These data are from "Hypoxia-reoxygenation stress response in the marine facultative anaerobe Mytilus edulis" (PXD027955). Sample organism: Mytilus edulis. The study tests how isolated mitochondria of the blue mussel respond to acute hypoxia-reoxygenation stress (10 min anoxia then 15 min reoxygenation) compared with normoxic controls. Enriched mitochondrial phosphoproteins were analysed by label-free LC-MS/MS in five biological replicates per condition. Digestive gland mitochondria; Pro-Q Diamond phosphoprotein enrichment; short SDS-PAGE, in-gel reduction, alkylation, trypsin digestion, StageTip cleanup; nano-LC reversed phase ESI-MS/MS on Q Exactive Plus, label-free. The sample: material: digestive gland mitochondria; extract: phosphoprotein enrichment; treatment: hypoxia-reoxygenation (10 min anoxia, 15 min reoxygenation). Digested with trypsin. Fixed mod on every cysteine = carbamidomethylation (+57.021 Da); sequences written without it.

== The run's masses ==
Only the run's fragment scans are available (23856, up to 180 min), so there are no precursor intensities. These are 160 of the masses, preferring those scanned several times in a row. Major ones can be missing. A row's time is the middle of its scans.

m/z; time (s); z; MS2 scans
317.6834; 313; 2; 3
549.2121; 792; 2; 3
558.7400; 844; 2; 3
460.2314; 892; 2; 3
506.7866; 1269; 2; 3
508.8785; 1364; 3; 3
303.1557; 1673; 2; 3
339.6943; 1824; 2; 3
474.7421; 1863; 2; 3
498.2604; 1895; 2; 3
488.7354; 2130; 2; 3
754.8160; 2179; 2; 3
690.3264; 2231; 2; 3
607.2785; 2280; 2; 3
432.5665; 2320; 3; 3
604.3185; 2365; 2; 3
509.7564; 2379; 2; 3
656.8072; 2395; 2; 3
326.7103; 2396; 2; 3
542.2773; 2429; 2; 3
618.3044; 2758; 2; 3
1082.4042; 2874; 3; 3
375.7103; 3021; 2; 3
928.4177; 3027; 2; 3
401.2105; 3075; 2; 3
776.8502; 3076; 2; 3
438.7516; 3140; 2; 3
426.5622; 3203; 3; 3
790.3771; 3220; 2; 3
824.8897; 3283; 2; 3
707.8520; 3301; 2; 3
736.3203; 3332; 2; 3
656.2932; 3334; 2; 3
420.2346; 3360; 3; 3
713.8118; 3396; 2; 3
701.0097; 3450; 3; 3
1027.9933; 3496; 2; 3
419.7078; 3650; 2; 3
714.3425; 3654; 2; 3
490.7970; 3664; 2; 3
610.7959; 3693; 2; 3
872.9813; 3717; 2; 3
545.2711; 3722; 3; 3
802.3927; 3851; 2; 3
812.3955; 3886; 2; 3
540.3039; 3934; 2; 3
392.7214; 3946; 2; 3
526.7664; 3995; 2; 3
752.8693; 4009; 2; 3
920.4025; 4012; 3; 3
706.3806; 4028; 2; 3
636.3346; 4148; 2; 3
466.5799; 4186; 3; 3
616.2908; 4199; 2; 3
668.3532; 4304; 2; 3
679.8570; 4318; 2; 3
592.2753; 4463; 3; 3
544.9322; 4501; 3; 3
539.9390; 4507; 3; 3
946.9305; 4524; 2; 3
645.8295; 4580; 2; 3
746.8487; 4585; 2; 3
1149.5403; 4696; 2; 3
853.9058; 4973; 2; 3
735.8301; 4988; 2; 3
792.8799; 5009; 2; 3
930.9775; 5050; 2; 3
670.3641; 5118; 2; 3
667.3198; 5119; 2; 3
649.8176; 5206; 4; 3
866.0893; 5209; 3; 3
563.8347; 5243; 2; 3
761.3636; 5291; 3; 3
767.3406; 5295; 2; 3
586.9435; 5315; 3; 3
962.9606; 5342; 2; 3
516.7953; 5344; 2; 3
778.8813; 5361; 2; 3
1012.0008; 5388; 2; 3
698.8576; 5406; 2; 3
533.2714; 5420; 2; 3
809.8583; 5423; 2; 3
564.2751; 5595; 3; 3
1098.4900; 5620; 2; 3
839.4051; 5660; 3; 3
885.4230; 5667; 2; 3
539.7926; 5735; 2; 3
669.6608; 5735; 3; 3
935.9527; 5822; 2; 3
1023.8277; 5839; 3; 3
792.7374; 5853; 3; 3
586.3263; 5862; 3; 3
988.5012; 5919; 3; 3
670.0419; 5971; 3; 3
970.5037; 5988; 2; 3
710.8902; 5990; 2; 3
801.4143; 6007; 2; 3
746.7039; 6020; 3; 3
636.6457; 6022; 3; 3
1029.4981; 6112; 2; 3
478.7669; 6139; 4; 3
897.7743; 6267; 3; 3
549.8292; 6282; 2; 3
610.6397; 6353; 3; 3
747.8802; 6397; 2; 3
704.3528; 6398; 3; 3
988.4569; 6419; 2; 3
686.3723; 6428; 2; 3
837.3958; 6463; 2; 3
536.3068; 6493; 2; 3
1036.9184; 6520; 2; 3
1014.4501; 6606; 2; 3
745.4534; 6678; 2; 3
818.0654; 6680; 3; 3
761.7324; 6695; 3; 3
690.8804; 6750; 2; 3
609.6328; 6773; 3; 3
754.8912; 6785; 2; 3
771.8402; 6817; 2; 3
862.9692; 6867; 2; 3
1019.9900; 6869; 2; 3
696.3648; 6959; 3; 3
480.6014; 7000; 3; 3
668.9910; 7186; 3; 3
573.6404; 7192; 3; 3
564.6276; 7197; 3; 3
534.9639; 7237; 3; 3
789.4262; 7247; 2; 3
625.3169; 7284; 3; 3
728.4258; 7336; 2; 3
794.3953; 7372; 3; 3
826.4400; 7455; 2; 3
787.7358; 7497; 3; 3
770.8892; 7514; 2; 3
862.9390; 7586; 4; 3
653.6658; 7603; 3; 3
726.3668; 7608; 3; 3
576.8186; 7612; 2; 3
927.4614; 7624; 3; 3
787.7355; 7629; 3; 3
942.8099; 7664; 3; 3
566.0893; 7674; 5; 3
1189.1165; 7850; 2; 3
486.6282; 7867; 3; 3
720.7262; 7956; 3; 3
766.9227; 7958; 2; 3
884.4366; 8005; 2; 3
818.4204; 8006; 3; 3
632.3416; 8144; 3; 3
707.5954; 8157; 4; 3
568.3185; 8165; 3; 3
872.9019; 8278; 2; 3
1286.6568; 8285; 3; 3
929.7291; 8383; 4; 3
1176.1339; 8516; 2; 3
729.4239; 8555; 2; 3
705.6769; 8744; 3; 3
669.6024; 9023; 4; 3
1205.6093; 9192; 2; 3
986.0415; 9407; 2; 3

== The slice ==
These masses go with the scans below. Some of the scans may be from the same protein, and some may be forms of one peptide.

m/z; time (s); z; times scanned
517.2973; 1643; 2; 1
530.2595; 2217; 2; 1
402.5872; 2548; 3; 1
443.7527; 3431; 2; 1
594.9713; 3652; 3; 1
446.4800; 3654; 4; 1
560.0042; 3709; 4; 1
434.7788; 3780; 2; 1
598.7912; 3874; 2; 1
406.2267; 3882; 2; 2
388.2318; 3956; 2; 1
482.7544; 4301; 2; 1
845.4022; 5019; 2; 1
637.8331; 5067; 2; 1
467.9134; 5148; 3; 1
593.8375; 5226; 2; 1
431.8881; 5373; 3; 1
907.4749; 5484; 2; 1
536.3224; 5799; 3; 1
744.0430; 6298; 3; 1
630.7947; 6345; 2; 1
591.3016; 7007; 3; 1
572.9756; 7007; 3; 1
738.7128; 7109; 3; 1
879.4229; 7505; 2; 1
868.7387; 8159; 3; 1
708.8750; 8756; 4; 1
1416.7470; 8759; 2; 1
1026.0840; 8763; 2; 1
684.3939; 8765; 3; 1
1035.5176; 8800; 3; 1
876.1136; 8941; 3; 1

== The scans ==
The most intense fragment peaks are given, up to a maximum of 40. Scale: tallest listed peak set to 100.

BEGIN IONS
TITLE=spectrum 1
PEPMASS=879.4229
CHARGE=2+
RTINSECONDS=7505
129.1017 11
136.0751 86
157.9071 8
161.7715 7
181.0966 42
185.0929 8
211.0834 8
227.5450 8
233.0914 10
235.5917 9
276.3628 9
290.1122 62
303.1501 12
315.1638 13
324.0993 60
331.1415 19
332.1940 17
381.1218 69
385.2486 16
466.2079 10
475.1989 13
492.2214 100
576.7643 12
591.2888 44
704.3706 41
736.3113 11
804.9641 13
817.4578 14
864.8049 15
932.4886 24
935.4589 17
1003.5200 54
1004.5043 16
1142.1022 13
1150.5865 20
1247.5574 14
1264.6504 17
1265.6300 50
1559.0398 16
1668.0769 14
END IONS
Candidate peptides:
1. YCGINFADILVCQGK | very strong
From: Quinone oxidoreductase-like protein 2,Quinone oxidoreductase-like protein 2 homolog (MEDL_8700, A0A8S3QGF2)
Ion assignments: 332.1940 (y3 +QGK) | 492.2214 (y4 +C) | 591.2888 (y5 +V) | 704.3706 (y6 +L) | 817.4578 (y7 +I) | 932.4886 (y8 +D) | 1003.5200 (y9 +A) | 1150.5865 (y10 +F) | 324.0993 (b2 +YC) | 381.1218 (b3 +G) | 129.1017 (y1-18) | 315.1638 (y3-17) | 475.1989 (y4-17) | 331.1415 (internal CGI) | 136.0751 (imm Y)

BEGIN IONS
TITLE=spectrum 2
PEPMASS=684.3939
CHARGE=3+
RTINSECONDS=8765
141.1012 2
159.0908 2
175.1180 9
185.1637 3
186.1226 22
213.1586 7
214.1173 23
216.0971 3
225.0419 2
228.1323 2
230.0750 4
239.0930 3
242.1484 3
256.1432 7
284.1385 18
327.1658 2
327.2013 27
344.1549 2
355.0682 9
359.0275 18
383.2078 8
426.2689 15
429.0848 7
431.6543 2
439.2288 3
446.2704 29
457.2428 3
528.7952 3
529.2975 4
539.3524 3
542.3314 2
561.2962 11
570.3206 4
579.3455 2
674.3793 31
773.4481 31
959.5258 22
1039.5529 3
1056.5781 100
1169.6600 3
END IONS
Candidate peptides:
1. NVLVLGATNIPWVLDSAIR | very strong
From: Protein BUD31 homolog (MEDL_59786, A0A8S3UZL6)
Ion assignments: 175.1180 (y1 +R) | 446.2704 (y4 +SAI) | 561.2962 (y5 +D) | 674.3793 (y6 +L) | 773.4481 (y7 +V) | 959.5258 (y8 +W) | 1056.5781 (y9 +P) | 528.7952 (y9^2) | 1169.6600 (y10 +I) | 214.1173 (b2 +NV) | 327.2013 (b3 +L) | 426.2689 (b4 +V) | 539.3524 (b5 +L) | 1039.5529 (y9-17) | 579.3455 (b6-17) | 186.1226 (a2) | 185.1637 (internal VL-28) | 213.1586 (internal VL) | 216.0971 (internal TN) | 228.1323 (internal NI) | 242.1484 (internal LGA) | 256.1432 (internal PW-28) | 284.1385 (internal PW) | 344.1549 (internal GATN) | 383.2078 (internal PWV) | 159.0908 (imm W)

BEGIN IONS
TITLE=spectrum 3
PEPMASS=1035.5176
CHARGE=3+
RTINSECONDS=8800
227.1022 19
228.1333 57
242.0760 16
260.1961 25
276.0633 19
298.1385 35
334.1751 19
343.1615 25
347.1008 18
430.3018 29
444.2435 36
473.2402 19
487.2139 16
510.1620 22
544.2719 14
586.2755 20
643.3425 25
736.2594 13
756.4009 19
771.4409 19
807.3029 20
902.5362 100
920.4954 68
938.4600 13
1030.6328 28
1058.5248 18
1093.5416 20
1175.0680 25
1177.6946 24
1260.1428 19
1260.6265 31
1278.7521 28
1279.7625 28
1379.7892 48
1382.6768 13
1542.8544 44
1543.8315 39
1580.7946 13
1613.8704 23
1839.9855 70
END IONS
Candidate peptides:
1. NLDSGVGLYACDPEAYTTFKPLFDAVIK | very strong
From: E2.7.3.3 (MEDL_17600, A0A8S3R8F7)
Ion assignments: 260.1961 (y2 +IK) | 430.3018 (y4 +AV) | 902.5362 (y8) | 1030.6328 (y9 +K) | 1177.6946 (y10 +F) | 1278.7521 (y11 +T) | 1379.7892 (y12 +T) | 1542.8544 (y13 +Y) | 1613.8704 (y14 +A) | 1839.9855 (y16 +PE) | 920.4954 (y16^2) | 1093.5416 (y19^2 +ACD) | 1175.0680 (y20^2 +Y) | 1260.1428 (y22^2 +GL) | 228.1333 (b2 +NL) | 343.1615 (b3 +D) | 487.2139 (b5 +SG) | 586.2755 (b6 +V) | 227.1022 (internal PE) | 276.0633 (internal CD) | 298.1385 (internal PEA) | 334.1751 (internal GLY) | 347.1008 (internal ACD) | 473.2402 (internal PLFD) | 510.1620 (internal YACD) | 544.2719 (internal PLFDA) | 643.3425 (internal PLFDAV) | 1279.7625 (y11 isotope)

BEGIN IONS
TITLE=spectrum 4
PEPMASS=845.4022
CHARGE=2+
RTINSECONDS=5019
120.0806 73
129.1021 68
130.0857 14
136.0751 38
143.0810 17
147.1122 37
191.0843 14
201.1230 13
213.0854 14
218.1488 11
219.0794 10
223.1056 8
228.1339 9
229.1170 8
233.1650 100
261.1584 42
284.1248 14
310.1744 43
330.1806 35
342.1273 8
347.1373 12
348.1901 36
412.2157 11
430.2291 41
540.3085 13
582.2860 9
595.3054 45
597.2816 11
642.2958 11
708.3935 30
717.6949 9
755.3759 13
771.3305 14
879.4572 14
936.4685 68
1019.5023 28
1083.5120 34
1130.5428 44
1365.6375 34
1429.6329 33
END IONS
Candidate peptides:
1. FISMQM[Oxidation]GGNLGEVYK | very strong
From: E2.7.3.3 (MEDL_17600, A0A8S3R8F7)
Ion assignments: 147.1122 (y1 +K) | 310.1744 (y2 +Y) | 595.3054 (y5 +GEV) | 708.3935 (y6 +L) | 879.4572 (y8 +GN) | 936.4685 (y9 +G) | 1083.5120 (y10 +M[Oxidation]) | 1429.6329 (y13 +SMQ) | 261.1584 (b2 +FI) | 348.1901 (b3 +S) | 129.1021 (y1-18) | 130.0857 (y1-17) | 597.2816 (y11-18^2) | 1365.6375 (y13-64) | 330.1806 (b3-18) | 233.1650 (a2) | 191.0843 (internal SM-28) | 201.1230 (internal IS) | 219.0794 (internal SM) | 228.1339 (internal NL) | 229.1170 (internal EV) | 347.1373 (internal SMQ) | 120.0806 (imm F) | 136.0751 (imm Y)

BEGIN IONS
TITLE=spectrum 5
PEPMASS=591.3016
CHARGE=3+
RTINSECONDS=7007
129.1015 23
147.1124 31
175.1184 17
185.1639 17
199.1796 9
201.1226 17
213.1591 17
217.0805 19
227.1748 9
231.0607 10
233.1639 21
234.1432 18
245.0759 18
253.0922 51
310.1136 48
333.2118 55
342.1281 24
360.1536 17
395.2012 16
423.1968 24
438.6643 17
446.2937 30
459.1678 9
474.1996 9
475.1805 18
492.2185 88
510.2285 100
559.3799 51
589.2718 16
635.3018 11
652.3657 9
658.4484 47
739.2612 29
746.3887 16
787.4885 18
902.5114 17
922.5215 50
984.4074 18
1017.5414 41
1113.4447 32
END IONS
Candidate peptides:
1. DHGLSPFDDEVLLSVK selected as M+1 | very strong
From: Quinone oxidoreductase-like protein 2,Quinone oxidoreductase-like protein 2 homolog (MEDL_8700, A0A8S3QGF2)
Ion assignments: 147.1124 (y1 +K) | 333.2118 (y3 +SV) | 446.2937 (y4 +L) | 559.3799 (y5 +L) | 658.4484 (y6 +V) | 787.4885 (y7 +E) | 902.5114 (y8 +D) | 1017.5414 (y9 +D) | 253.0922 (b2 +DH) | 310.1136 (b3 +G) | 423.1968 (b4 +L) | 510.2285 (b5 +S) | 984.4074 (b9) | 1113.4447 (b10 +E) | 129.1015 (y1-18) | 492.2185 (b5-18) | 589.2718 (b6-18) | 395.2012 (a4) | 185.1639 (internal VL-28) | 199.1796 (internal LL-28) | 201.1226 (internal LS) | 213.1591 (internal VL) | 217.0805 (internal DE-28) | 227.1748 (internal LL) | 231.0607 (internal DD) | 245.0759 (internal DE) | 360.1536 (internal PFD) | 459.1678 (internal DDEV) | 475.1805 (internal PFDD)

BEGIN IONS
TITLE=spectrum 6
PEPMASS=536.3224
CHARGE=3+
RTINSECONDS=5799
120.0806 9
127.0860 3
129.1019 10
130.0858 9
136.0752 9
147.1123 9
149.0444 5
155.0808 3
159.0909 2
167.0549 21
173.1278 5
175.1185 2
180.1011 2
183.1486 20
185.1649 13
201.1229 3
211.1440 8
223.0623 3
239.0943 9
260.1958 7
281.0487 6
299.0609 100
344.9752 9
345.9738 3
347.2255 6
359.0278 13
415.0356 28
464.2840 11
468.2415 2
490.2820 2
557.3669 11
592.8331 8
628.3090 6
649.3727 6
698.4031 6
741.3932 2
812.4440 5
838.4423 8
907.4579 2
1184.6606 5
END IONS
Candidate peptides:
1. VLPIAADVRDPLSIK | very strong
From: DECR1 (MEDL_25847, A0A8S3S4K5)
Ion assignments: 147.1123 (y1 +K) | 260.1958 (y2 +I) | 347.2255 (y3 +S) | 557.3669 (y5 +PL) | 464.2840 (y8^2 +VRD) | 1184.6606 (y11 +AAD) | 592.8331 (y11^2) | 649.3727 (y12^2 +I) | 129.1019 (y1-18) | 130.0858 (y1-17) | 185.1649 (a2) | 468.2415 (internal PIAAD)

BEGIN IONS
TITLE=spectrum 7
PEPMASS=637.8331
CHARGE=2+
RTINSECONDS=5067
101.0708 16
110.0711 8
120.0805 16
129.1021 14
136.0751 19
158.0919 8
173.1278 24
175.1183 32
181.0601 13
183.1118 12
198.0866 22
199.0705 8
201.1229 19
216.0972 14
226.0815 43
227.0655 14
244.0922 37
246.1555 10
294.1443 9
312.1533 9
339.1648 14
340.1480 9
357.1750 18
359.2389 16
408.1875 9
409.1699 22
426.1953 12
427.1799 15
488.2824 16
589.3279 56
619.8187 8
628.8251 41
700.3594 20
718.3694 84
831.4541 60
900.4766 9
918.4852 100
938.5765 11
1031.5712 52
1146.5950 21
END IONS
Candidate peptides:
1. QDLSLETELAR | very strong
From: CSK (MEDL_34443, A0A8S3SHB1)
Ion assignments: 175.1183 (y1 +R) | 246.1555 (y2 +A) | 359.2389 (y3 +L) | 488.2824 (y4 +E) | 589.3279 (y5 +T) | 718.3694 (y6 +E) | 831.4541 (y7 +L) | 918.4852 (y8 +S) | 1031.5712 (y9 +L) | 1146.5950 (y10 +D) | 244.0922 (b2 +QD) | 357.1750 (b3 +L) | 158.0919 (y1-17) | 700.3594 (y6-18) | 900.4766 (y8-18) | 226.0815 (b2-18) | 227.0655 (b2-17) | 339.1648 (b3-18) | 340.1480 (b3-17) | 426.1953 (b4-18) | 427.1799 (b4-17) | 101.0708 (a1) | 216.0972 (a2) | 628.8251 (precursor-18^2) | 173.1278 (internal LS-28) | 183.1118 (internal LS-18) | 201.1229 (internal LS)

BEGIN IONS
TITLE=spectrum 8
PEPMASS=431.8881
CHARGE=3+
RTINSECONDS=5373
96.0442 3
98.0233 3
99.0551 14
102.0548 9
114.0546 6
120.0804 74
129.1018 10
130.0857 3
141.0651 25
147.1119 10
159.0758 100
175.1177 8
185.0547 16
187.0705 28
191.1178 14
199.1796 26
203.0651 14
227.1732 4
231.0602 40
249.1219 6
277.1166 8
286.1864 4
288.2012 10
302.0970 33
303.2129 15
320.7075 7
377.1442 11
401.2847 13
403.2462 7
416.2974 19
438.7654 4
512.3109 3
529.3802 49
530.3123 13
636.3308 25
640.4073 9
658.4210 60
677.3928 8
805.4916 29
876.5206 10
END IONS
Candidate peptides:
1. DADDAFELIRK selected as M+1 | strong
From: BPHL (MEDL_25246, A0A8S3RQD6)
Ion assignments: 147.1119 (y1 +K) | 303.2129 (y2 +R) | 416.2974 (y3 +I) | 529.3802 (y4 +L) | 658.4210 (y5 +E) | 805.4916 (y6 +F) | 403.2462 (y6^2) | 876.5206 (y7 +A) | 438.7654 (y7^2) | 187.0705 (b2 +DA) | 302.0970 (b3 +D) | 129.1018 (y1-18) | 130.0857 (y1-17) | 286.1864 (y2-17) | 640.4073 (y5-18) | 320.7075 (y5-18^2) | 159.0758 (a2) | 199.1796 (internal LI-28) | 203.0651 (internal DD-28) | 227.1732 (internal LI) | 231.0602 (internal DD) | 249.1219 (internal FE-28) | 277.1166 (internal FE) | 102.0548 (imm E) | 120.0804 (imm F)

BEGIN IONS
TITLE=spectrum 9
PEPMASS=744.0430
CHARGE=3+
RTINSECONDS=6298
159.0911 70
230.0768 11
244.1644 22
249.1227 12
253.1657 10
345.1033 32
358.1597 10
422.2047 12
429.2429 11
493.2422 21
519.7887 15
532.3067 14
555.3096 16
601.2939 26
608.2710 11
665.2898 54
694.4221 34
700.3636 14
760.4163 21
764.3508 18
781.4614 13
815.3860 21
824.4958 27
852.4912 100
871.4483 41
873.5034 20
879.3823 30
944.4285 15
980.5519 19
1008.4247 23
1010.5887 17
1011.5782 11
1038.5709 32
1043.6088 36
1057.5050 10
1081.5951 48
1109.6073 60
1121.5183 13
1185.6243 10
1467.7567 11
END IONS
Candidate peptides:
1. IRPVIDSAWALEDVGDAM[Oxidation]QK | very strong
From: Synaptic vesicle membrane protein VAT-1,Synaptic vesicle membrane protein VAT-1 homolog-like,Synaptic vesicle membrane protein VAT-1 homolog (MEDL_63081, A0A8S3VCN7)
Ion assignments: 422.2047 (y3 +M[Oxidation]QK) | 493.2422 (y4 +A) | 608.2710 (y5 +D) | 665.2898 (y6 +G) | 764.3508 (y7 +V) | 879.3823 (y8 +D) | 1008.4247 (y9 +E) | 1121.5183 (y10 +L) | 694.4221 (b6) | 781.4614 (b7 +S) | 852.4912 (b8 +A) | 1038.5709 (b9 +W) | 519.7887 (b9^2) | 1109.6073 (b10 +A) | 555.3096 (b10^2) | 429.2429 (y4-64) | 601.2939 (y6-64) | 700.3636 (y7-64) | 815.3860 (y8-64) | 944.4285 (y9-64) | 253.1657 (b2-17) | 824.4958 (a8) | 358.1597 (internal LED) | 159.0911 (imm W)

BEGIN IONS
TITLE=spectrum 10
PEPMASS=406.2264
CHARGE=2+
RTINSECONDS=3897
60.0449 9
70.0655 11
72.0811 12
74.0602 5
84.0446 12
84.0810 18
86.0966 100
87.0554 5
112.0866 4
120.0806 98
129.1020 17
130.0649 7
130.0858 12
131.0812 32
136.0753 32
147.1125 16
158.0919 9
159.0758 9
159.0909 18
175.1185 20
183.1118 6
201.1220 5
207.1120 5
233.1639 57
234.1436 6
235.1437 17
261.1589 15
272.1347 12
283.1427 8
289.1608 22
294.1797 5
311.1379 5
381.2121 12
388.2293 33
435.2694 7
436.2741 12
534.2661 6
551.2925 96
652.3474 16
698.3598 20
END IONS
Candidate peptides:
1. LFYVGGR | very strong
From: SLC7A8 (MEDL_2940, A0A8S3PUT1)
Ion assignments: 175.1185 (y1 +R) | 289.1608 (y3 +GG) | 388.2293 (y4 +V) | 551.2925 (y5 +Y) | 698.3598 (y6 +F) | 261.1589 (b2 +LF) | 158.0919 (y1-17) | 272.1347 (y3-17) | 534.2661 (y5-17) | 233.1639 (a2) | 283.1427 (internal FY-28) | 311.1379 (internal FY) | 72.0811 (imm V) | 86.0966 (imm L/I) | 112.0866 (imm R-17) | 120.0806 (imm F) | 136.0753 (imm Y)

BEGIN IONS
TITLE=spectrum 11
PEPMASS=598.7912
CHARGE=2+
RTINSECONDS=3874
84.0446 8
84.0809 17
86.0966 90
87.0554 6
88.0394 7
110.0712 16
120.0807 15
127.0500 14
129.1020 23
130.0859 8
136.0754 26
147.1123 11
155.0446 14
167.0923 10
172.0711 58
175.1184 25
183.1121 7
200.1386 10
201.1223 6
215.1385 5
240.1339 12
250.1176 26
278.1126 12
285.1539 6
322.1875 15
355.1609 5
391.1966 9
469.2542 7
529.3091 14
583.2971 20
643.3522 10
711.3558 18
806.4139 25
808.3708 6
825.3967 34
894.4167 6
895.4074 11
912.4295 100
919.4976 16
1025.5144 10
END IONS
Candidate peptides:
1. GNISNQNFFR | very strong
From: General vesicular transport factor p115 (MEDL_51634, A0A8S3U061)
Ion assignments: 175.1184 (y1 +R) | 322.1875 (y2 +F) | 469.2542 (y3 +F) | 583.2971 (y4 +N) | 711.3558 (y5 +Q) | 825.3967 (y6 +N) | 912.4295 (y7 +S) | 1025.5144 (y8 +I) | 172.0711 (b2 +GN) | 285.1539 (b3 +I) | 808.3708 (y6-17) | 894.4167 (y7-18) | 895.4074 (y7-17) | 155.0446 (b2-17) | 355.1609 (b4-17) | 183.1121 (internal IS-18) | 201.1223 (internal IS) | 84.0446 (imm Q-17) | 86.0966 (imm L/I) | 87.0554 (imm N) | 120.0807 (imm F)

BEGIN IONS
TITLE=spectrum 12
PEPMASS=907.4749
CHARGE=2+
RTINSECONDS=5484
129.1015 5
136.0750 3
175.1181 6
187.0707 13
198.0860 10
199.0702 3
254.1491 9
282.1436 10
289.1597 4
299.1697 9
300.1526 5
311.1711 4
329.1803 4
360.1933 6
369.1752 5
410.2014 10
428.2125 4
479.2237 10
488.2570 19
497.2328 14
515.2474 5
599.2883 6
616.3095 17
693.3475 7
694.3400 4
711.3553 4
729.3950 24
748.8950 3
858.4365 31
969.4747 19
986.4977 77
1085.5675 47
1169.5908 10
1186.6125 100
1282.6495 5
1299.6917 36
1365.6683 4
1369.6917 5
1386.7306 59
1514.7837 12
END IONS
Candidate peptides:
1. DTLAIRDNSVITEPNR | strong
From: KRAB (MEDL_29088, A0A8S3SAC1)
Ion assignments: 175.1181 (y1 +R) | 289.1597 (y2 +N) | 515.2474 (y4 +EP) | 616.3095 (y5 +T) | 729.3950 (y6 +I) | 986.4977 (b9) | 1085.5675 (b10 +V) | 1299.6917 (b12 +IT) | 599.2883 (y5-17) | 199.0702 (b2-18) | 969.4747 (b9-17) | 1282.6495 (b12-17)

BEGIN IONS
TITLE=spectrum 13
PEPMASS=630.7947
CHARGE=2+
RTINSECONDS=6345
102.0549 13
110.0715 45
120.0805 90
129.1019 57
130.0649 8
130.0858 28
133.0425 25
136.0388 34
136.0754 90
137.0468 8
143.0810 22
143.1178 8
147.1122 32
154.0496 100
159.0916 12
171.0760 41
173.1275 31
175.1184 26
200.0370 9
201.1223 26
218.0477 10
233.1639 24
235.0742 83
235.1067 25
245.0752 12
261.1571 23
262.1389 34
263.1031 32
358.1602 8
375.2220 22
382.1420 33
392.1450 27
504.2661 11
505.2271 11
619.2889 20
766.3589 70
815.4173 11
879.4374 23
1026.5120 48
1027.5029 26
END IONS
Candidate peptides:
1. SM[Oxidation]FIFDEIDK | very strong
From: Torsin (MEDL_64158, A0A8S3V417)
Ion assignments: 147.1122 (y1 +K) | 262.1389 (y2 +D) | 375.2220 (y3 +I) | 504.2661 (y4 +E) | 619.2889 (y5 +D) | 766.3589 (y6 +F) | 879.4374 (y7 +I) | 1026.5120 (y8 +F) | 235.0742 (b2 +SM[Oxidation]) | 382.1420 (b3 +F) | 129.1019 (y1-18) | 130.0858 (y1-17) | 171.0760 (b2-64) | 358.1602 (internal DEI) | 392.1450 (internal FDE) | 505.2271 (internal IFDE) | 102.0549 (imm E) | 120.0805 (imm F)

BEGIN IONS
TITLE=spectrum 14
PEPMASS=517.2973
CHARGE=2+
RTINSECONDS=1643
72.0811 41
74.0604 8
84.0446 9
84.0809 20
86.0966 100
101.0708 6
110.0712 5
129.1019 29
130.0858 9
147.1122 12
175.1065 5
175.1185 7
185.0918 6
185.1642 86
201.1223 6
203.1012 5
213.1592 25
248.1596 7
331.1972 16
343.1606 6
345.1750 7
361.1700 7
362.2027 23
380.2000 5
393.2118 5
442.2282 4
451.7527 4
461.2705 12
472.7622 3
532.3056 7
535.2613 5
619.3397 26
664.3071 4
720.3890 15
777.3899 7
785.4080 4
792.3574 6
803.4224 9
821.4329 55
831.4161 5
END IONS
Candidate peptides:
1. LVTTSAVNTK | very strong
From: Torsin (MEDL_64158, A0A8S3V417)
Ion assignments: 147.1122 (y1 +K) | 248.1596 (y2 +T) | 362.2027 (y3 +N) | 461.2705 (y4 +V) | 532.3056 (y5 +A) | 619.3397 (y6 +S) | 720.3890 (y7 +T) | 821.4329 (y8 +T) | 213.1592 (b2 +LV) | 129.1019 (y1-18) | 130.0858 (y1-17) | 345.1750 (y3-17) | 803.4224 (y8-18) | 451.7527 (y9-18^2) | 185.1642 (a2) | 175.1065 (internal TT-28) | 185.0918 (internal TT-18) | 201.1223 (internal VT) | 203.1012 (internal TT) | 361.1700 (internal TTSA) | 72.0811 (imm V) | 74.0604 (imm T) | 84.0809 (imm K-17) | 86.0966 (imm L/I)

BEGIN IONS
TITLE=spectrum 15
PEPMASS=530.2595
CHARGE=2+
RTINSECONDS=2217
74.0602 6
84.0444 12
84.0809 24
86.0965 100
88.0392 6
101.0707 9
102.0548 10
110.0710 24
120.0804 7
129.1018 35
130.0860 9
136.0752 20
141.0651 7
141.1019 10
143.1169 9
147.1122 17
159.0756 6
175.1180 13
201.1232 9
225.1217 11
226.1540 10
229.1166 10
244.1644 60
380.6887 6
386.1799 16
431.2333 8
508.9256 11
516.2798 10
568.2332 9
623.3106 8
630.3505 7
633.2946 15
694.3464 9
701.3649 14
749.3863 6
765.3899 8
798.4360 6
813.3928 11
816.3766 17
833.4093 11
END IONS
Candidate peptides:
1. TFHISDDPK | weak
From: Diacylglycerol kinase (MEDL_54357, A0A8S3UFB3), if the peptide is right
Ion assignments: 147.1122 (y1 +K) | 244.1644 (y2 +P) | 386.1799 (b3 +TFH) | 129.1018 (y1-18) | 130.0860 (y1-17) | 226.1540 (y2-18) | 74.0602 (a1) | 201.1232 (internal IS) | 84.0809 (imm K-17) | 86.0965 (imm L/I) | 88.0392 (imm D) | 110.0710 (imm H) | 120.0804 (imm F)

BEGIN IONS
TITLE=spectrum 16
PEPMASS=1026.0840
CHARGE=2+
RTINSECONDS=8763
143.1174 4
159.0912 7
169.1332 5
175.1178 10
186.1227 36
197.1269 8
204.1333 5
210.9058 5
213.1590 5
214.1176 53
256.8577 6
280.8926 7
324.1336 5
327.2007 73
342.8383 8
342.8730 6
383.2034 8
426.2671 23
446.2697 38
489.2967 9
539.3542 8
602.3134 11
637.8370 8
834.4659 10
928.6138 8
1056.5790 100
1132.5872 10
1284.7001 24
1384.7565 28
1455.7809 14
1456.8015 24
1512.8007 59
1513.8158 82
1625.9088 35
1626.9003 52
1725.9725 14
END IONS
Same neutral mass as scan 2, in a different charge state and at about the same time. Recurring here: that scan's b2, b3, b4, b5, y1, y4 and y9.
Candidate peptides:
1. NVLVLGATNIPWVLDSAIR | very strong
From: Protein BUD31 homolog (MEDL_59786, A0A8S3UZL6)
Ion assignments: 175.1178 (y1 +R) | 446.2697 (y4 +SAI) | 1056.5790 (y9) | 1384.7565 (y12 +TNI) | 1455.7809 (y13 +A) | 1512.8007 (y14 +G) | 1625.9088 (y15 +L) | 214.1176 (b2 +NV) | 327.2007 (b3 +L) | 426.2671 (b4 +V) | 539.3542 (b5 +L) | 186.1227 (a2) | 213.1590 (internal VL) | 383.2034 (internal PWV) | 159.0912 (imm W) | 1513.8158 (y14 isotope) | 1626.9003 (y15 isotope)

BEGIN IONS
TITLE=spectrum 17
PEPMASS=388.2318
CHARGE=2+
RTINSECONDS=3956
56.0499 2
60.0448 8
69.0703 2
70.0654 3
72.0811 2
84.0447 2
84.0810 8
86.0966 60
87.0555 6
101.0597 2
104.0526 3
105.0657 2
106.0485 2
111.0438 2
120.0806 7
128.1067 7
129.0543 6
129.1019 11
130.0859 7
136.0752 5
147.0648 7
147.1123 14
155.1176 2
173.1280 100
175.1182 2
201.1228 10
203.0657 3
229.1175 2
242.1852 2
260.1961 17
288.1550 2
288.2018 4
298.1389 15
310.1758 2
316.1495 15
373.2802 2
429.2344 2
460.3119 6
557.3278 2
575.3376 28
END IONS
Candidate peptides:
1. LSDTVLK | very weak
2. SLDSLLK | very weak
3. SIDSLIK | very weak
4. SIDSILK | very weak
Ion assignments, taking the likeliest candidate: 147.1123 (y1 +K) | 260.1961 (y2 +L) | 460.3119 (y4 +TV) | 575.3376 (y5 +D) | 201.1228 (b2 +LS) | 316.1495 (b3 +D) | 129.1019 (y1-18) | 130.0859 (y1-17) | 242.1852 (y2-18) | 557.3278 (y5-18) | 298.1389 (b3-18) | 173.1280 (a2) | 288.1550 (a3) | 203.0657 (internal SD) | 429.2344 (internal DTVL) | 60.0448 (imm S) | 72.0811 (imm V) | 84.0810 (imm K-17) | 86.0966 (imm L/I)

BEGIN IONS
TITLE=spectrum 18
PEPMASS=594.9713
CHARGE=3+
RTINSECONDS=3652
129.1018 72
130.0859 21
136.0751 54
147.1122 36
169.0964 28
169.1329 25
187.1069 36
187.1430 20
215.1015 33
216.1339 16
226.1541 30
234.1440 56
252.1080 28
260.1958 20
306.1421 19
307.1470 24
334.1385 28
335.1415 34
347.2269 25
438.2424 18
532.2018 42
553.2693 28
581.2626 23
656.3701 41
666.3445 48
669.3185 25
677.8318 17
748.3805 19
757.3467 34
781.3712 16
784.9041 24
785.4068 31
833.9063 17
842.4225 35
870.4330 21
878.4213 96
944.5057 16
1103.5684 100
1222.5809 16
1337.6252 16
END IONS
Candidate peptides:
1. VDTINHPKPDFGDISK | very strong
From: E2.7.3.3 (MEDL_17600, A0A8S3R8F7)
Ion assignments: 147.1122 (y1 +K) | 234.1440 (y2 +S) | 347.2269 (y3 +I) | 666.3445 (y6 +FGD) | 781.3712 (y7 +D) | 878.4213 (y8 +P) | 1103.5684 (y10 +PK) | 677.8318 (y12^2 +NH) | 784.9041 (y14^2 +TI) | 842.4225 (y15^2 +D) | 215.1015 (b2 +VD) | 129.1018 (y1-18) | 130.0859 (y1-17) | 216.1339 (y2-18) | 669.3185 (y12-17^2) | 833.9063 (y15-17^2) | 187.1069 (a2) | 226.1541 (internal PK) | 252.1080 (internal NH) | 532.2018 (internal PDFGD) | 785.4068 (y14^2 isotope)

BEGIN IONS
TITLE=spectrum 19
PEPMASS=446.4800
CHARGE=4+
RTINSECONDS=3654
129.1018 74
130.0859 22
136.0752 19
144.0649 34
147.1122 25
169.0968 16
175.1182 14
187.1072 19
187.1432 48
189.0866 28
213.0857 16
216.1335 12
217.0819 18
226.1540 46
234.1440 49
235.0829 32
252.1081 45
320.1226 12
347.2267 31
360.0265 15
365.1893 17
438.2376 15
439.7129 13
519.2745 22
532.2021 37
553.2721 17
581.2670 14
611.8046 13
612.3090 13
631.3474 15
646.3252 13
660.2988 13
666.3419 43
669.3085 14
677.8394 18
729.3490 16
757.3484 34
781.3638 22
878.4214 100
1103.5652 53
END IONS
The same neutral mass as scan 18, in a different charge state and at about the same time. Recurring here: that scan's y1, y2, y3, y6, y7, y8, y10 and y12^2.
Candidate peptides:
1. VDTINHPKPDFGDISK | very strong
From: E2.7.3.3 (MEDL_17600, A0A8S3R8F7)
Ion assignments: 147.1122 (y1 +K) | 234.1440 (y2 +S) | 347.2267 (y3 +I) | 519.2745 (y5 +GD) | 666.3419 (y6 +F) | 781.3638 (y7 +D) | 878.4214 (y8 +P) | 439.7129 (y8^2) | 1103.5652 (y10 +PK) | 677.8394 (y12^2 +NH) | 129.1018 (y1-18) | 130.0859 (y1-17) | 216.1335 (y2-18) | 611.8046 (y11-18^2) | 612.3090 (y11-17^2) | 187.1072 (a2) | 189.0866 (internal DT-28) | 213.0857 (internal PD) | 217.0819 (internal DT) | 226.1540 (internal PK) | 252.1081 (internal NH) | 320.1226 (internal DFG) | 365.1893 (internal INH) | 532.2021 (internal PDFGD)

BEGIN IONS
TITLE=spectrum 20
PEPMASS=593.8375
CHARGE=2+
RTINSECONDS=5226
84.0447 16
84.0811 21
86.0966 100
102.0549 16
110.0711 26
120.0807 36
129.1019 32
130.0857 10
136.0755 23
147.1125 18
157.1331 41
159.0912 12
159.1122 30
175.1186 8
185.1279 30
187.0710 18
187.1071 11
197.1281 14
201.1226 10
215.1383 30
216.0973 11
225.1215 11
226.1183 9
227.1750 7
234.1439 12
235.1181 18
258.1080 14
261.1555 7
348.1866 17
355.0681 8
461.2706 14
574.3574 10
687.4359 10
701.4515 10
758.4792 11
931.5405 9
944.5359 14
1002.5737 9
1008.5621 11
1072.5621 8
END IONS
Candidate peptides:
1. ELGEALILSNK | very strong
From: Uncharacterized protein (MEDL_12615, A0A8S3QT20)
Ion assignments: 147.1125 (y1 +K) | 261.1555 (y2 +N) | 348.1866 (y3 +S) | 461.2706 (y4 +L) | 574.3574 (y5 +I) | 687.4359 (y6 +L) | 758.4792 (y7 +A) | 944.5359 (y9 +GE) | 129.1019 (y1-18) | 130.0857 (y1-17) | 225.1215 (b2-18) | 102.0549 (a1) | 215.1383 (a2) | 258.1080 (internal GEA) | 84.0447 (imm E-18) | 84.0811 (imm K-17) | 86.0966 (imm L/I)

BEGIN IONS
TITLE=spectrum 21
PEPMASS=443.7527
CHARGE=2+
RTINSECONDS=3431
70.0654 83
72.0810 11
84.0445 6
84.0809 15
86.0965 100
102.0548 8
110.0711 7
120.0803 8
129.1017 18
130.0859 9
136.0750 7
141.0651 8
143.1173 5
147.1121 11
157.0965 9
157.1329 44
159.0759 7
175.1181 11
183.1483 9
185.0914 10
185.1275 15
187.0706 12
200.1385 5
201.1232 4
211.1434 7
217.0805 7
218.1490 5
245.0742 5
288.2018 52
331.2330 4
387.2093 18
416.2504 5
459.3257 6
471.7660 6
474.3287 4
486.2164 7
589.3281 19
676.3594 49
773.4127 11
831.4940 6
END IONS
Candidate peptides:
1. LPSSVDLR | very strong
From: Quinone oxidoreductase-like protein 2,Quinone oxidoreductase-like protein 2 homolog (MEDL_8700, A0A8S3QGF2)
Ion assignments: 175.1181 (y1 +R) | 288.2018 (y2 +L) | 589.3281 (y5 +SVD) | 676.3594 (y6 +S) | 773.4127 (y7 +P) | 387.2093 (y7^2) | 211.1434 (b2 +LP) | 183.1483 (a2) | 157.0965 (internal PS-28) | 185.0914 (internal PS) | 486.2164 (internal PSSVD) | 70.0654 (imm P) | 72.0810 (imm V) | 86.0965 (imm L/I)

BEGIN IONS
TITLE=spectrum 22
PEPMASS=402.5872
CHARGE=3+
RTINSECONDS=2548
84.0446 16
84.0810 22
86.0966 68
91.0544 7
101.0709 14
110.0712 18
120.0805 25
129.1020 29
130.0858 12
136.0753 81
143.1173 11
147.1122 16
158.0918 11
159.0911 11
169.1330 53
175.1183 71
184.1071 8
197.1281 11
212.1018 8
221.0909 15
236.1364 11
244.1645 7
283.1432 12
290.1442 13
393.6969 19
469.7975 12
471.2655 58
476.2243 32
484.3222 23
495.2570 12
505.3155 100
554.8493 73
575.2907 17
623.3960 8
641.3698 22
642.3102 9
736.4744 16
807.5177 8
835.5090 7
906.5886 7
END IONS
Candidate peptides:
1. PVAGQLRPIVR | very strong
From: 60S ribosomal protein L13 (MEDL_42422, A0A8S3TGU8)
Ion assignments: 175.1183 (y1 +R) | 484.3222 (y4 +PIV) | 469.7975 (y8^2) | 505.3155 (y9^2 +A) | 554.8493 (y10^2 +V) | 197.1281 (b2 +PV) | 158.0918 (y1-17) | 623.3960 (y5-17) | 736.4744 (y6-17) | 169.1330 (a2) | 84.0446 (imm Q-17) | 86.0966 (imm L/I) | 101.0709 (imm Q)

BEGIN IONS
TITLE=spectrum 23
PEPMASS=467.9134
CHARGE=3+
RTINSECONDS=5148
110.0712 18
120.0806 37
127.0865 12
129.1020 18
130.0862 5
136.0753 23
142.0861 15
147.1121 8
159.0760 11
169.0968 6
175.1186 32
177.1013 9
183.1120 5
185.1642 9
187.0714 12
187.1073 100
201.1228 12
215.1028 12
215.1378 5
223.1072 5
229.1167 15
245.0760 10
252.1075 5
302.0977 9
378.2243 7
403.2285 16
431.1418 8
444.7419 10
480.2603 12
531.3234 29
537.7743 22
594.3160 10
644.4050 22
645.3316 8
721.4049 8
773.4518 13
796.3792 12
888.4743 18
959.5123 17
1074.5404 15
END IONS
Candidate peptides:
1. DVIDADEIKLDR | very strong
From: Diacylglycerol kinase (MEDL_54357, A0A8S3UFB3)
Ion assignments: 175.1186 (y1 +R) | 403.2285 (y3 +LD) | 531.3234 (y4 +K) | 644.4050 (y5 +I) | 773.4518 (y6 +E) | 888.4743 (y7 +D) | 444.7419 (y7^2) | 959.5123 (y8 +A) | 480.2603 (y8^2) | 1074.5404 (y9 +D) | 537.7743 (y9^2) | 594.3160 (y10^2 +I) | 215.1028 (b2 +DV) | 378.2243 (y6-18^2) | 187.1073 (a2) | 159.0760 (internal DA-28) | 187.0714 (internal DA) | 201.1228 (internal ID-28) | 229.1167 (internal ID) | 245.0760 (internal DE) | 302.0977 (internal DAD) | 431.1418 (internal DADE)

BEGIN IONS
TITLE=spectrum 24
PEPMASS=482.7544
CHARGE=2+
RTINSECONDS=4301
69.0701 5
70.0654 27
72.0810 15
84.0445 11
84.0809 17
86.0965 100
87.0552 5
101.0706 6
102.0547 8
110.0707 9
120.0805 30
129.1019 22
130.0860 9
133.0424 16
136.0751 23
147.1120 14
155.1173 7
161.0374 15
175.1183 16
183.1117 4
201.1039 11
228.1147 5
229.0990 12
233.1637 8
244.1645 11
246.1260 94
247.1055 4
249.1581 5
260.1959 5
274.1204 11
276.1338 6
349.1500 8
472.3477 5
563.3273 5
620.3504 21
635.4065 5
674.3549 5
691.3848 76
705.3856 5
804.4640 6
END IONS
Candidate peptides:
1. CIAGFQLR | very strong
From: Synaptic vesicle membrane protein VAT-1,Synaptic vesicle membrane protein VAT-1 homolog-like,Synaptic vesicle membrane protein VAT-1 homolog (MEDL_63081, A0A8S3VCN7)
Ion assignments: 175.1183 (y1 +R) | 563.3273 (y4 +FQL) | 620.3504 (y5 +G) | 691.3848 (y6 +A) | 804.4640 (y7 +I) | 274.1204 (b2 +CI) | 674.3549 (y6-17) | 133.0424 (a1) | 246.1260 (a2) | 276.1338 (internal FQ) | 84.0445 (imm Q-17) | 86.0965 (imm L/I) | 101.0706 (imm Q) | 120.0805 (imm F)

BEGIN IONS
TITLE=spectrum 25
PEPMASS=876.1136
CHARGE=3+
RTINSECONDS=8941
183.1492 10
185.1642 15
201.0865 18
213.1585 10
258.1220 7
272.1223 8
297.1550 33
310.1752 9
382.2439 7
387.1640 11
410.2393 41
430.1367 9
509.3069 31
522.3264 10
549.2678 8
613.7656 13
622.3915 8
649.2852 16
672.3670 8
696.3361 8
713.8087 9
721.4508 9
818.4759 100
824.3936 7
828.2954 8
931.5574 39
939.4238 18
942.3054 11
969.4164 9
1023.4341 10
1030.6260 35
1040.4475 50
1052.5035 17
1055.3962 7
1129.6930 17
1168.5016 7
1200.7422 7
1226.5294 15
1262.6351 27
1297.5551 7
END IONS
Candidate peptides:
1. VIGFCDYNAWAEAVVLPAQLVYK | very strong
From: Synaptic vesicle membrane protein VAT-1,Synaptic vesicle membrane protein VAT-1 homolog-like,Synaptic vesicle membrane protein VAT-1 homolog (MEDL_63081, A0A8S3VCN7)
Ion assignments: 310.1752 (y2 +YK) | 522.3264 (y4 +LV) | 818.4759 (y7 +PAQ) | 931.5574 (y8 +L) | 1030.6260 (y9 +V) | 1129.6930 (y10 +V) | 1200.7422 (y11 +A) | 213.1585 (b2 +VI) | 969.4164 (b8) | 1040.4475 (b9 +A) | 1226.5294 (b10 +W) | 1297.5551 (b11 +A) | 185.1642 (a2) | 201.0865 (internal AE) | 258.1220 (internal AW) | 272.1223 (internal AEA) | 297.1550 (internal PAQ) | 387.1640 (internal WAE) | 410.2393 (internal LPAQ) | 509.3069 (internal PAQLV) | 672.3670 (internal PAQLVY)

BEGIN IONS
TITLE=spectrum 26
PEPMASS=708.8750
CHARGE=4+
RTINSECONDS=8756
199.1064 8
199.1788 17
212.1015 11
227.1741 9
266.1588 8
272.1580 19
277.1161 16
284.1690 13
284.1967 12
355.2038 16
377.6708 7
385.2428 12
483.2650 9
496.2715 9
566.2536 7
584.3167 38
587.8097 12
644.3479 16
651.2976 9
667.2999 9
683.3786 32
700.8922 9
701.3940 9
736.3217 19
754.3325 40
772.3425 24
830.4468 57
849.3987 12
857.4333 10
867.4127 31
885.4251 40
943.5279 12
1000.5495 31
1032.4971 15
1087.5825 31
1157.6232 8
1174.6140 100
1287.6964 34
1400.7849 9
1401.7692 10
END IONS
Candidate peptides:
1. TPNPSSTSLFETGLLISSGLFVTQAHK | very strong
From: Cytochrome c oxidase subunit 3 (COIII, P41775)
Ion assignments: 284.1690 (y2 +HK) | 355.2038 (y3 +A) | 483.2650 (y4 +Q) | 584.3167 (y5 +T) | 683.3786 (y6 +V) | 830.4468 (y7 +F) | 943.5279 (y8 +L) | 1000.5495 (y9 +G) | 1087.5825 (y10 +S) | 1174.6140 (y11 +S) | 587.8097 (y11^2) | 1287.6964 (y12 +I) | 644.3479 (y12^2) | 1400.7849 (y13 +L) | 700.8922 (y13^2) | 199.1064 (b2 +TP) | 772.3425 (b8) | 885.4251 (b9 +L) | 1032.4971 (b10 +F) | 266.1588 (y2-18) | 566.2536 (b6-18) | 667.2999 (b7-18) | 754.3325 (b8-18) | 867.4127 (b9-18) | 857.4333 (a9) | 199.1788 (internal LL-28) | 212.1015 (internal PN) | 227.1741 (internal LL) | 272.1580 (internal TGL) | 277.1161 (internal FE) | 284.1967 (internal GLL) | 385.2428 (internal TGLL) | 701.3940 (y13^2 isotope)

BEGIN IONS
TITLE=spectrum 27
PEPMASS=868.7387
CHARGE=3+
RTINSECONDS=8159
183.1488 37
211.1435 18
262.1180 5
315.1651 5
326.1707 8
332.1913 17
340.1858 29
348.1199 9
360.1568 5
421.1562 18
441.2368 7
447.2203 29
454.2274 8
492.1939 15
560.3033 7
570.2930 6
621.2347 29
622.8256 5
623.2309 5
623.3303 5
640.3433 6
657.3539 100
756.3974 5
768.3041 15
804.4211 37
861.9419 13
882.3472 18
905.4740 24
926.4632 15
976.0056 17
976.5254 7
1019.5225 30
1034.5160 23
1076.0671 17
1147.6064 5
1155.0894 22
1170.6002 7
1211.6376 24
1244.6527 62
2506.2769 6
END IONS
Candidate peptides:
1. CIM[Oxidation]AEFNYDSLPLETFPIDQGK | very strong
From: SQOR (MEDL_41489, A0A8S3T3V0)
Ion assignments: 332.1913 (y3 +QGK) | 447.2203 (y4 +D) | 560.3033 (y5 +I) | 657.3539 (y6 +P) | 804.4211 (y7 +F) | 905.4740 (y8 +T) | 1034.5160 (y9 +E) | 1147.6064 (y10 +L) | 1244.6527 (y11 +P) | 622.8256 (y11^2) | 861.9419 (y15^2) | 421.1562 (b3 +CIM[Oxidation]) | 492.1939 (b4 +A) | 621.2347 (b5 +E) | 768.3041 (b6 +F) | 882.3472 (b7 +N) | 315.1651 (y3-17) | 183.1488 (internal LP-28) | 211.1435 (internal LP) | 262.1180 (internal FN) | 326.1707 (internal PID) | 340.1858 (internal PLE) | 348.1199 (internal M[Oxidation]AE) | 441.2368 (internal PLET) | 454.2274 (internal PIDQ) | 623.3303 (y11^2 isotope)

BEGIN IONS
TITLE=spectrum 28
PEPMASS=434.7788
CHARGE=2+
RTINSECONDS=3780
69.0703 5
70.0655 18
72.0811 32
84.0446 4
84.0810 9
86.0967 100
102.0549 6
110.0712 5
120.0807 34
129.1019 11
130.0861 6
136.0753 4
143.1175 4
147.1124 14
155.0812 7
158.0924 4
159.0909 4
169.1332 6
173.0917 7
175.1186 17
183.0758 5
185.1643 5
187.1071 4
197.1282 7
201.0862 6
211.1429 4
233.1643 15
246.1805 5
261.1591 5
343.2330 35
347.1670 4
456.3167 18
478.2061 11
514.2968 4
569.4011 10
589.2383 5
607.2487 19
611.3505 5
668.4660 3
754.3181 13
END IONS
Candidate peptides:
1. EAVILPVK | very strong
From: Protein BUD31 homolog (MEDL_59786, A0A8S3UZL6)
Ion assignments: 147.1124 (y1 +K) | 246.1805 (y2 +V) | 343.2330 (y3 +P) | 456.3167 (y4 +L) | 569.4011 (y5 +I) | 668.4660 (y6 +V) | 201.0862 (b2 +EA) | 129.1019 (y1-18) | 130.0861 (y1-17) | 183.0758 (b2-18) | 102.0549 (a1) | 173.0917 (a2) | 169.1332 (internal PV-28) | 197.1282 (internal PV) | 211.1429 (internal LP) | 70.0655 (imm P) | 72.0811 (imm V) | 84.0446 (imm E-18) | 84.0810 (imm K-17) | 86.0967 (imm L/I)

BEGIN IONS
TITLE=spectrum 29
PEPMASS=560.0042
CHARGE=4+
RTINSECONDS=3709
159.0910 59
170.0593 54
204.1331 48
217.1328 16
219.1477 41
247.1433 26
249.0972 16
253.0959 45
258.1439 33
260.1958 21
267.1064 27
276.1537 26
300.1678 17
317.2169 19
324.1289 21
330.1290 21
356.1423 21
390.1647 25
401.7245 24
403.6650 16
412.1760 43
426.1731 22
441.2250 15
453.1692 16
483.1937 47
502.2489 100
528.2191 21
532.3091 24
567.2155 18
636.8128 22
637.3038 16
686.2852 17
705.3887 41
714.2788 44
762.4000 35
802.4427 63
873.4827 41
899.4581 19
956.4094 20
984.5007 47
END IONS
Candidate peptides:
1. GEHENFHNPFEHTETNIGK | very strong
From: SLC7A8 (MEDL_2940, A0A8S3PUT1)
Ion assignments: 204.1331 (y2 +GK) | 317.2169 (y3 +I) | 532.3091 (y5 +TN) | 762.4000 (y7 +TE) | 899.4581 (y8 +H) | 636.8128 (y11^2 +PFE) | 324.1289 (b3 +GEH) | 453.1692 (b4 +E) | 567.2155 (b5 +N) | 714.2788 (b6 +F) | 426.1731 (b7^2 +H) | 483.1937 (b8^2 +N) | 258.1439 (y5-17^2) | 441.2250 (y8-18^2) | 686.2852 (a6) | 528.2191 (internal HENF)

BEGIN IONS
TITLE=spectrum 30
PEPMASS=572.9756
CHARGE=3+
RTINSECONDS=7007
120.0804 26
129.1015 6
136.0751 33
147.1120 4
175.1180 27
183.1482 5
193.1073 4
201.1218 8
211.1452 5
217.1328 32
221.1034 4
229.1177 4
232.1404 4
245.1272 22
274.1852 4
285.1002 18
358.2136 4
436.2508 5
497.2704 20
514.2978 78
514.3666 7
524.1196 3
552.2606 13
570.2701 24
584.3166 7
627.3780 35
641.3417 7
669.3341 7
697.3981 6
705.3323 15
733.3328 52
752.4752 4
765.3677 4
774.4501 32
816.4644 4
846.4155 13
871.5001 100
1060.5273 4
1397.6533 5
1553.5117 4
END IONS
Candidate peptides:
1. HM[Oxidation]ITAYIPFLPLER | very strong
From: Torsin (MEDL_64158, A0A8S3V417)
Ion assignments: 175.1180 (y1 +R) | 514.2978 (y4 +PLE) | 627.3780 (y5 +L) | 774.4501 (y6 +F) | 871.5001 (y7 +P) | 436.2508 (y7^2) | 285.1002 (b2 +HM[Oxidation]) | 570.2701 (b5 +ITA) | 733.3328 (b6 +Y) | 846.4155 (b7 +I) | 497.2704 (y4-17) | 221.1034 (b2-64) | 552.2606 (b5-18) | 669.3341 (b6-64) | 705.3323 (a6) | 183.1482 (internal IP-28) | 211.1452 (internal IP) | 217.1328 (internal PF-28) | 245.1272 (internal PF) | 358.2136 (internal IPF) | 120.0804 (imm F) | 136.0751 (imm Y)

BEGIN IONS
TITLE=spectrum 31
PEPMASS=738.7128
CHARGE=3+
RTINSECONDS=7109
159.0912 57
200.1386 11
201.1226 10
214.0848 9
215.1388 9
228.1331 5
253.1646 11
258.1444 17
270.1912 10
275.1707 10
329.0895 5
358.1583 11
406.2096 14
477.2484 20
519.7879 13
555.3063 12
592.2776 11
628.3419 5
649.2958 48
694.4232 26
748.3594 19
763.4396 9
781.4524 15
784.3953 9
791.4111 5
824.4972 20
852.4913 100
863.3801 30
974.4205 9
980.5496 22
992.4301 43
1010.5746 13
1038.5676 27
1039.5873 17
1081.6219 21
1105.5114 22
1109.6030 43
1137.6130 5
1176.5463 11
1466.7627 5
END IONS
Compared with scan 9, this peptide measures about 15.99 Da lighter. Shared peaks include scan 9's b6, b7, b8, b9, b9^2, b10 and b10^2. Shifted by that mass: scan 9's y3 to 406.2096, y4 to 477.2484, y5 to 592.2776, y6 to 649.2958, y7 to 748.3594.
Candidate peptides:
1. IRPVIDSAWALEDVGDAMQK | very strong
From: Synaptic vesicle membrane protein VAT-1,Synaptic vesicle membrane protein VAT-1 homolog-like,Synaptic vesicle membrane protein VAT-1 homolog (MEDL_63081, A0A8S3VCN7)
Ion assignments: 275.1707 (y2 +QK) | 406.2096 (y3 +M) | 477.2484 (y4 +A) | 592.2776 (y5 +D) | 649.2958 (y6 +G) | 748.3594 (y7 +V) | 863.3801 (y8 +D) | 992.4301 (y9 +E) | 1105.5114 (y10 +L) | 1176.5463 (y11 +A) | 270.1912 (b2 +IR) | 694.4232 (b6) | 781.4524 (b7 +S) | 852.4913 (b8 +A) | 1038.5676 (b9 +W) | 519.7879 (b9^2) | 1109.6030 (b10 +A) | 555.3063 (b10^2) | 1466.7627 (b13 +LED) | 258.1444 (y2-17) | 974.4205 (y9-18) | 253.1646 (b2-17) | 763.4396 (b7-18) | 824.4972 (a8) | 1010.5746 (a9) | 358.1583 (internal LED) | 159.0912 (imm W)

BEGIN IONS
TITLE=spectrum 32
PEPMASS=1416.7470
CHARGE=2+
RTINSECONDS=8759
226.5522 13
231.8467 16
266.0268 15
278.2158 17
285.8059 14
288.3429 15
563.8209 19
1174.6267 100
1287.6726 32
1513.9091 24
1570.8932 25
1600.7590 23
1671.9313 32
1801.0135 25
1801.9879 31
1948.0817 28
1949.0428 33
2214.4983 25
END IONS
Candidate peptides:
1. TPNPSSTSLFETGLLISSGLFVTQAHK | weak
From: Cytochrome c oxidase subunit 3 (COIII, P41775), if the peptide is right
Ion assignments: 1174.6267 (y11) | 1570.8932 (y15) | 1671.9313 (y16 +T) | 1801.0135 (y17 +E) | 1948.0817 (y18 +F)

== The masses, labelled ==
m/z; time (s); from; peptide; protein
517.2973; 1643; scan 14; LVTTSAVNTK; Torsin (A0A8S3V417)
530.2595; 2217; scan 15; TFHISDDPK (uncertain); Diacylglycerol kinase (A0A8S3UFB3), if the peptide is right
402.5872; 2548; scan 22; PVAGQLRPIVR; 60S ribosomal protein L13 (A0A8S3TGU8)
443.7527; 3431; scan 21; LPSSVDLR; Quinone oxidoreductase-like protein 2,Quinone oxidoreductase-like protein 2 homolog (A0A8S3QGF2)
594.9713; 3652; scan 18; VDTINHPKPDFGDISK; E2.7.3.3 (A0A8S3R8F7)
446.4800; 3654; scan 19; VDTINHPKPDFGDISK; E2.7.3.3 (A0A8S3R8F7)
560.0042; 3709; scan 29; GEHENFHNPFEHTETNIGK; SLC7A8 (A0A8S3PUT1)
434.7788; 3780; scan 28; EAVILPVK; Protein BUD31 homolog (A0A8S3UZL6)
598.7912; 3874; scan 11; GNISNQNFFR; General vesicular transport factor p115 (A0A8S3U061)
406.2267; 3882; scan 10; LFYVGGR; SLC7A8 (A0A8S3PUT1)
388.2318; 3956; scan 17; LSDTVLK (only a guess); -
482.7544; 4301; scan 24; CIAGFQLR; Synaptic vesicle membrane protein VAT-1,Synaptic vesicle membrane protein VAT-1 homolog-like,Synaptic vesicle membrane protein VAT-1 homolog (A0A8S3VCN7)
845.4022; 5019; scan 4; FISMQM[Oxidation]GGNLGEVYK; E2.7.3.3 (A0A8S3R8F7)
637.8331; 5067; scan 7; QDLSLETELAR; CSK (A0A8S3SHB1)
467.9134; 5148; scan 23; DVIDADEIKLDR; Diacylglycerol kinase (A0A8S3UFB3)
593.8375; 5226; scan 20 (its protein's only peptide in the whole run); ELGEALILSNK; Uncharacterized protein (A0A8S3QT20) (rests on one peptide)
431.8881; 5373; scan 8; DADDAFELIRK selected as M+1; BPHL (A0A8S3RQD6)
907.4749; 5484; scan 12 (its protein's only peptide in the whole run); DTLAIRDNSVITEPNR; KRAB (A0A8S3SAC1) (rests on one peptide)
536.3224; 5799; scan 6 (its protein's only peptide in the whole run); VLPIAADVRDPLSIK; DECR1 (A0A8S3S4K5) (rests on one peptide)
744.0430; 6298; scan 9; IRPVIDSAWALEDVGDAM[Oxidation]QK; Synaptic vesicle membrane protein VAT-1,Synaptic vesicle membrane protein VAT-1 homolog-like,Synaptic vesicle membrane protein VAT-1 homolog (A0A8S3VCN7)
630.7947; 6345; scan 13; SM[Oxidation]FIFDEIDK; Torsin (A0A8S3V417)
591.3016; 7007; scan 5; DHGLSPFDDEVLLSVK selected as M+1; Quinone oxidoreductase-like protein 2,Quinone oxidoreductase-like protein 2 homolog (A0A8S3QGF2)
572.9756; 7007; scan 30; HM[Oxidation]ITAYIPFLPLER; Torsin (A0A8S3V417)
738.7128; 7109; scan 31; IRPVIDSAWALEDVGDAMQK; Synaptic vesicle membrane protein VAT-1,Synaptic vesicle membrane protein VAT-1 homolog-like,Synaptic vesicle membrane protein VAT-1 homolog (A0A8S3VCN7)
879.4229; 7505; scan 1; YCGINFADILVCQGK; Quinone oxidoreductase-like protein 2,Quinone oxidoreductase-like protein 2 homolog (A0A8S3QGF2)
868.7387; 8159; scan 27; CIM[Oxidation]AEFNYDSLPLETFPIDQGK; SQOR (A0A8S3T3V0)
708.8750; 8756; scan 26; TPNPSSTSLFETGLLISSGLFVTQAHK; COIII
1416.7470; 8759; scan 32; TPNPSSTSLFETGLLISSGLFVTQAHK (uncertain); COIII, if the peptide is right
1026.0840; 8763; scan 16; NVLVLGATNIPWVLDSAIR; Protein BUD31 homolog (A0A8S3UZL6)
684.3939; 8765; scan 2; NVLVLGATNIPWVLDSAIR; Protein BUD31 homolog (A0A8S3UZL6)
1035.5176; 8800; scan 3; NLDSGVGLYACDPEAYTTFKPLFDAVIK; E2.7.3.3 (A0A8S3R8F7)
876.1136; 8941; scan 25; VIGFCDYNAWAEAVVLPAQLVYK; Synaptic vesicle membrane protein VAT-1,Synaptic vesicle membrane protein VAT-1 homolog-like,Synaptic vesicle membrane protein VAT-1 homolog (A0A8S3VCN7)

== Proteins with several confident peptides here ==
- Scans 1, 5 and 21: 3 peptides of Quinone oxidoreductase-like protein 2,Quinone oxidoreductase-like protein 2 homolog (MEDL_8700, A0A8S3QGF2). These scans cover residues 39-69 and 127-134 of its 374 residues.
- Scans 2, 16 and 28: 2 peptides of Protein BUD31 homolog (MEDL_59786, A0A8S3UZL6). These scans cover residues 145-152 and 268-286 of its 441 residues.
- Scans 3, 4, 18 and 19: 3 peptides of E2.7.3.3 (MEDL_17600, A0A8S3R8F7). These scans cover residues 57-84, 89-104 and 227-241 of its 352 residues.
- Scans 9, 24, 25 and 31: 3 peptides of Synaptic vesicle membrane protein VAT-1,Synaptic vesicle membrane protein VAT-1 homolog-like,Synaptic vesicle membrane protein VAT-1 homolog (MEDL_63081, A0A8S3VCN7). These scans cover residues 41-63, 227-234 and 262-281 of its 332 residues.
- Scans 10 and 29: 2 peptides of SLC7A8 (MEDL_2940, A0A8S3PUT1). These scans cover residues 210-228 and 335-341 of its 506 residues.
- Scans 13, 14 and 30: 3 peptides of Torsin (MEDL_64158, A0A8S3V417). These scans cover residues 170-179, 244-253 and 266-279 of its 343 residues.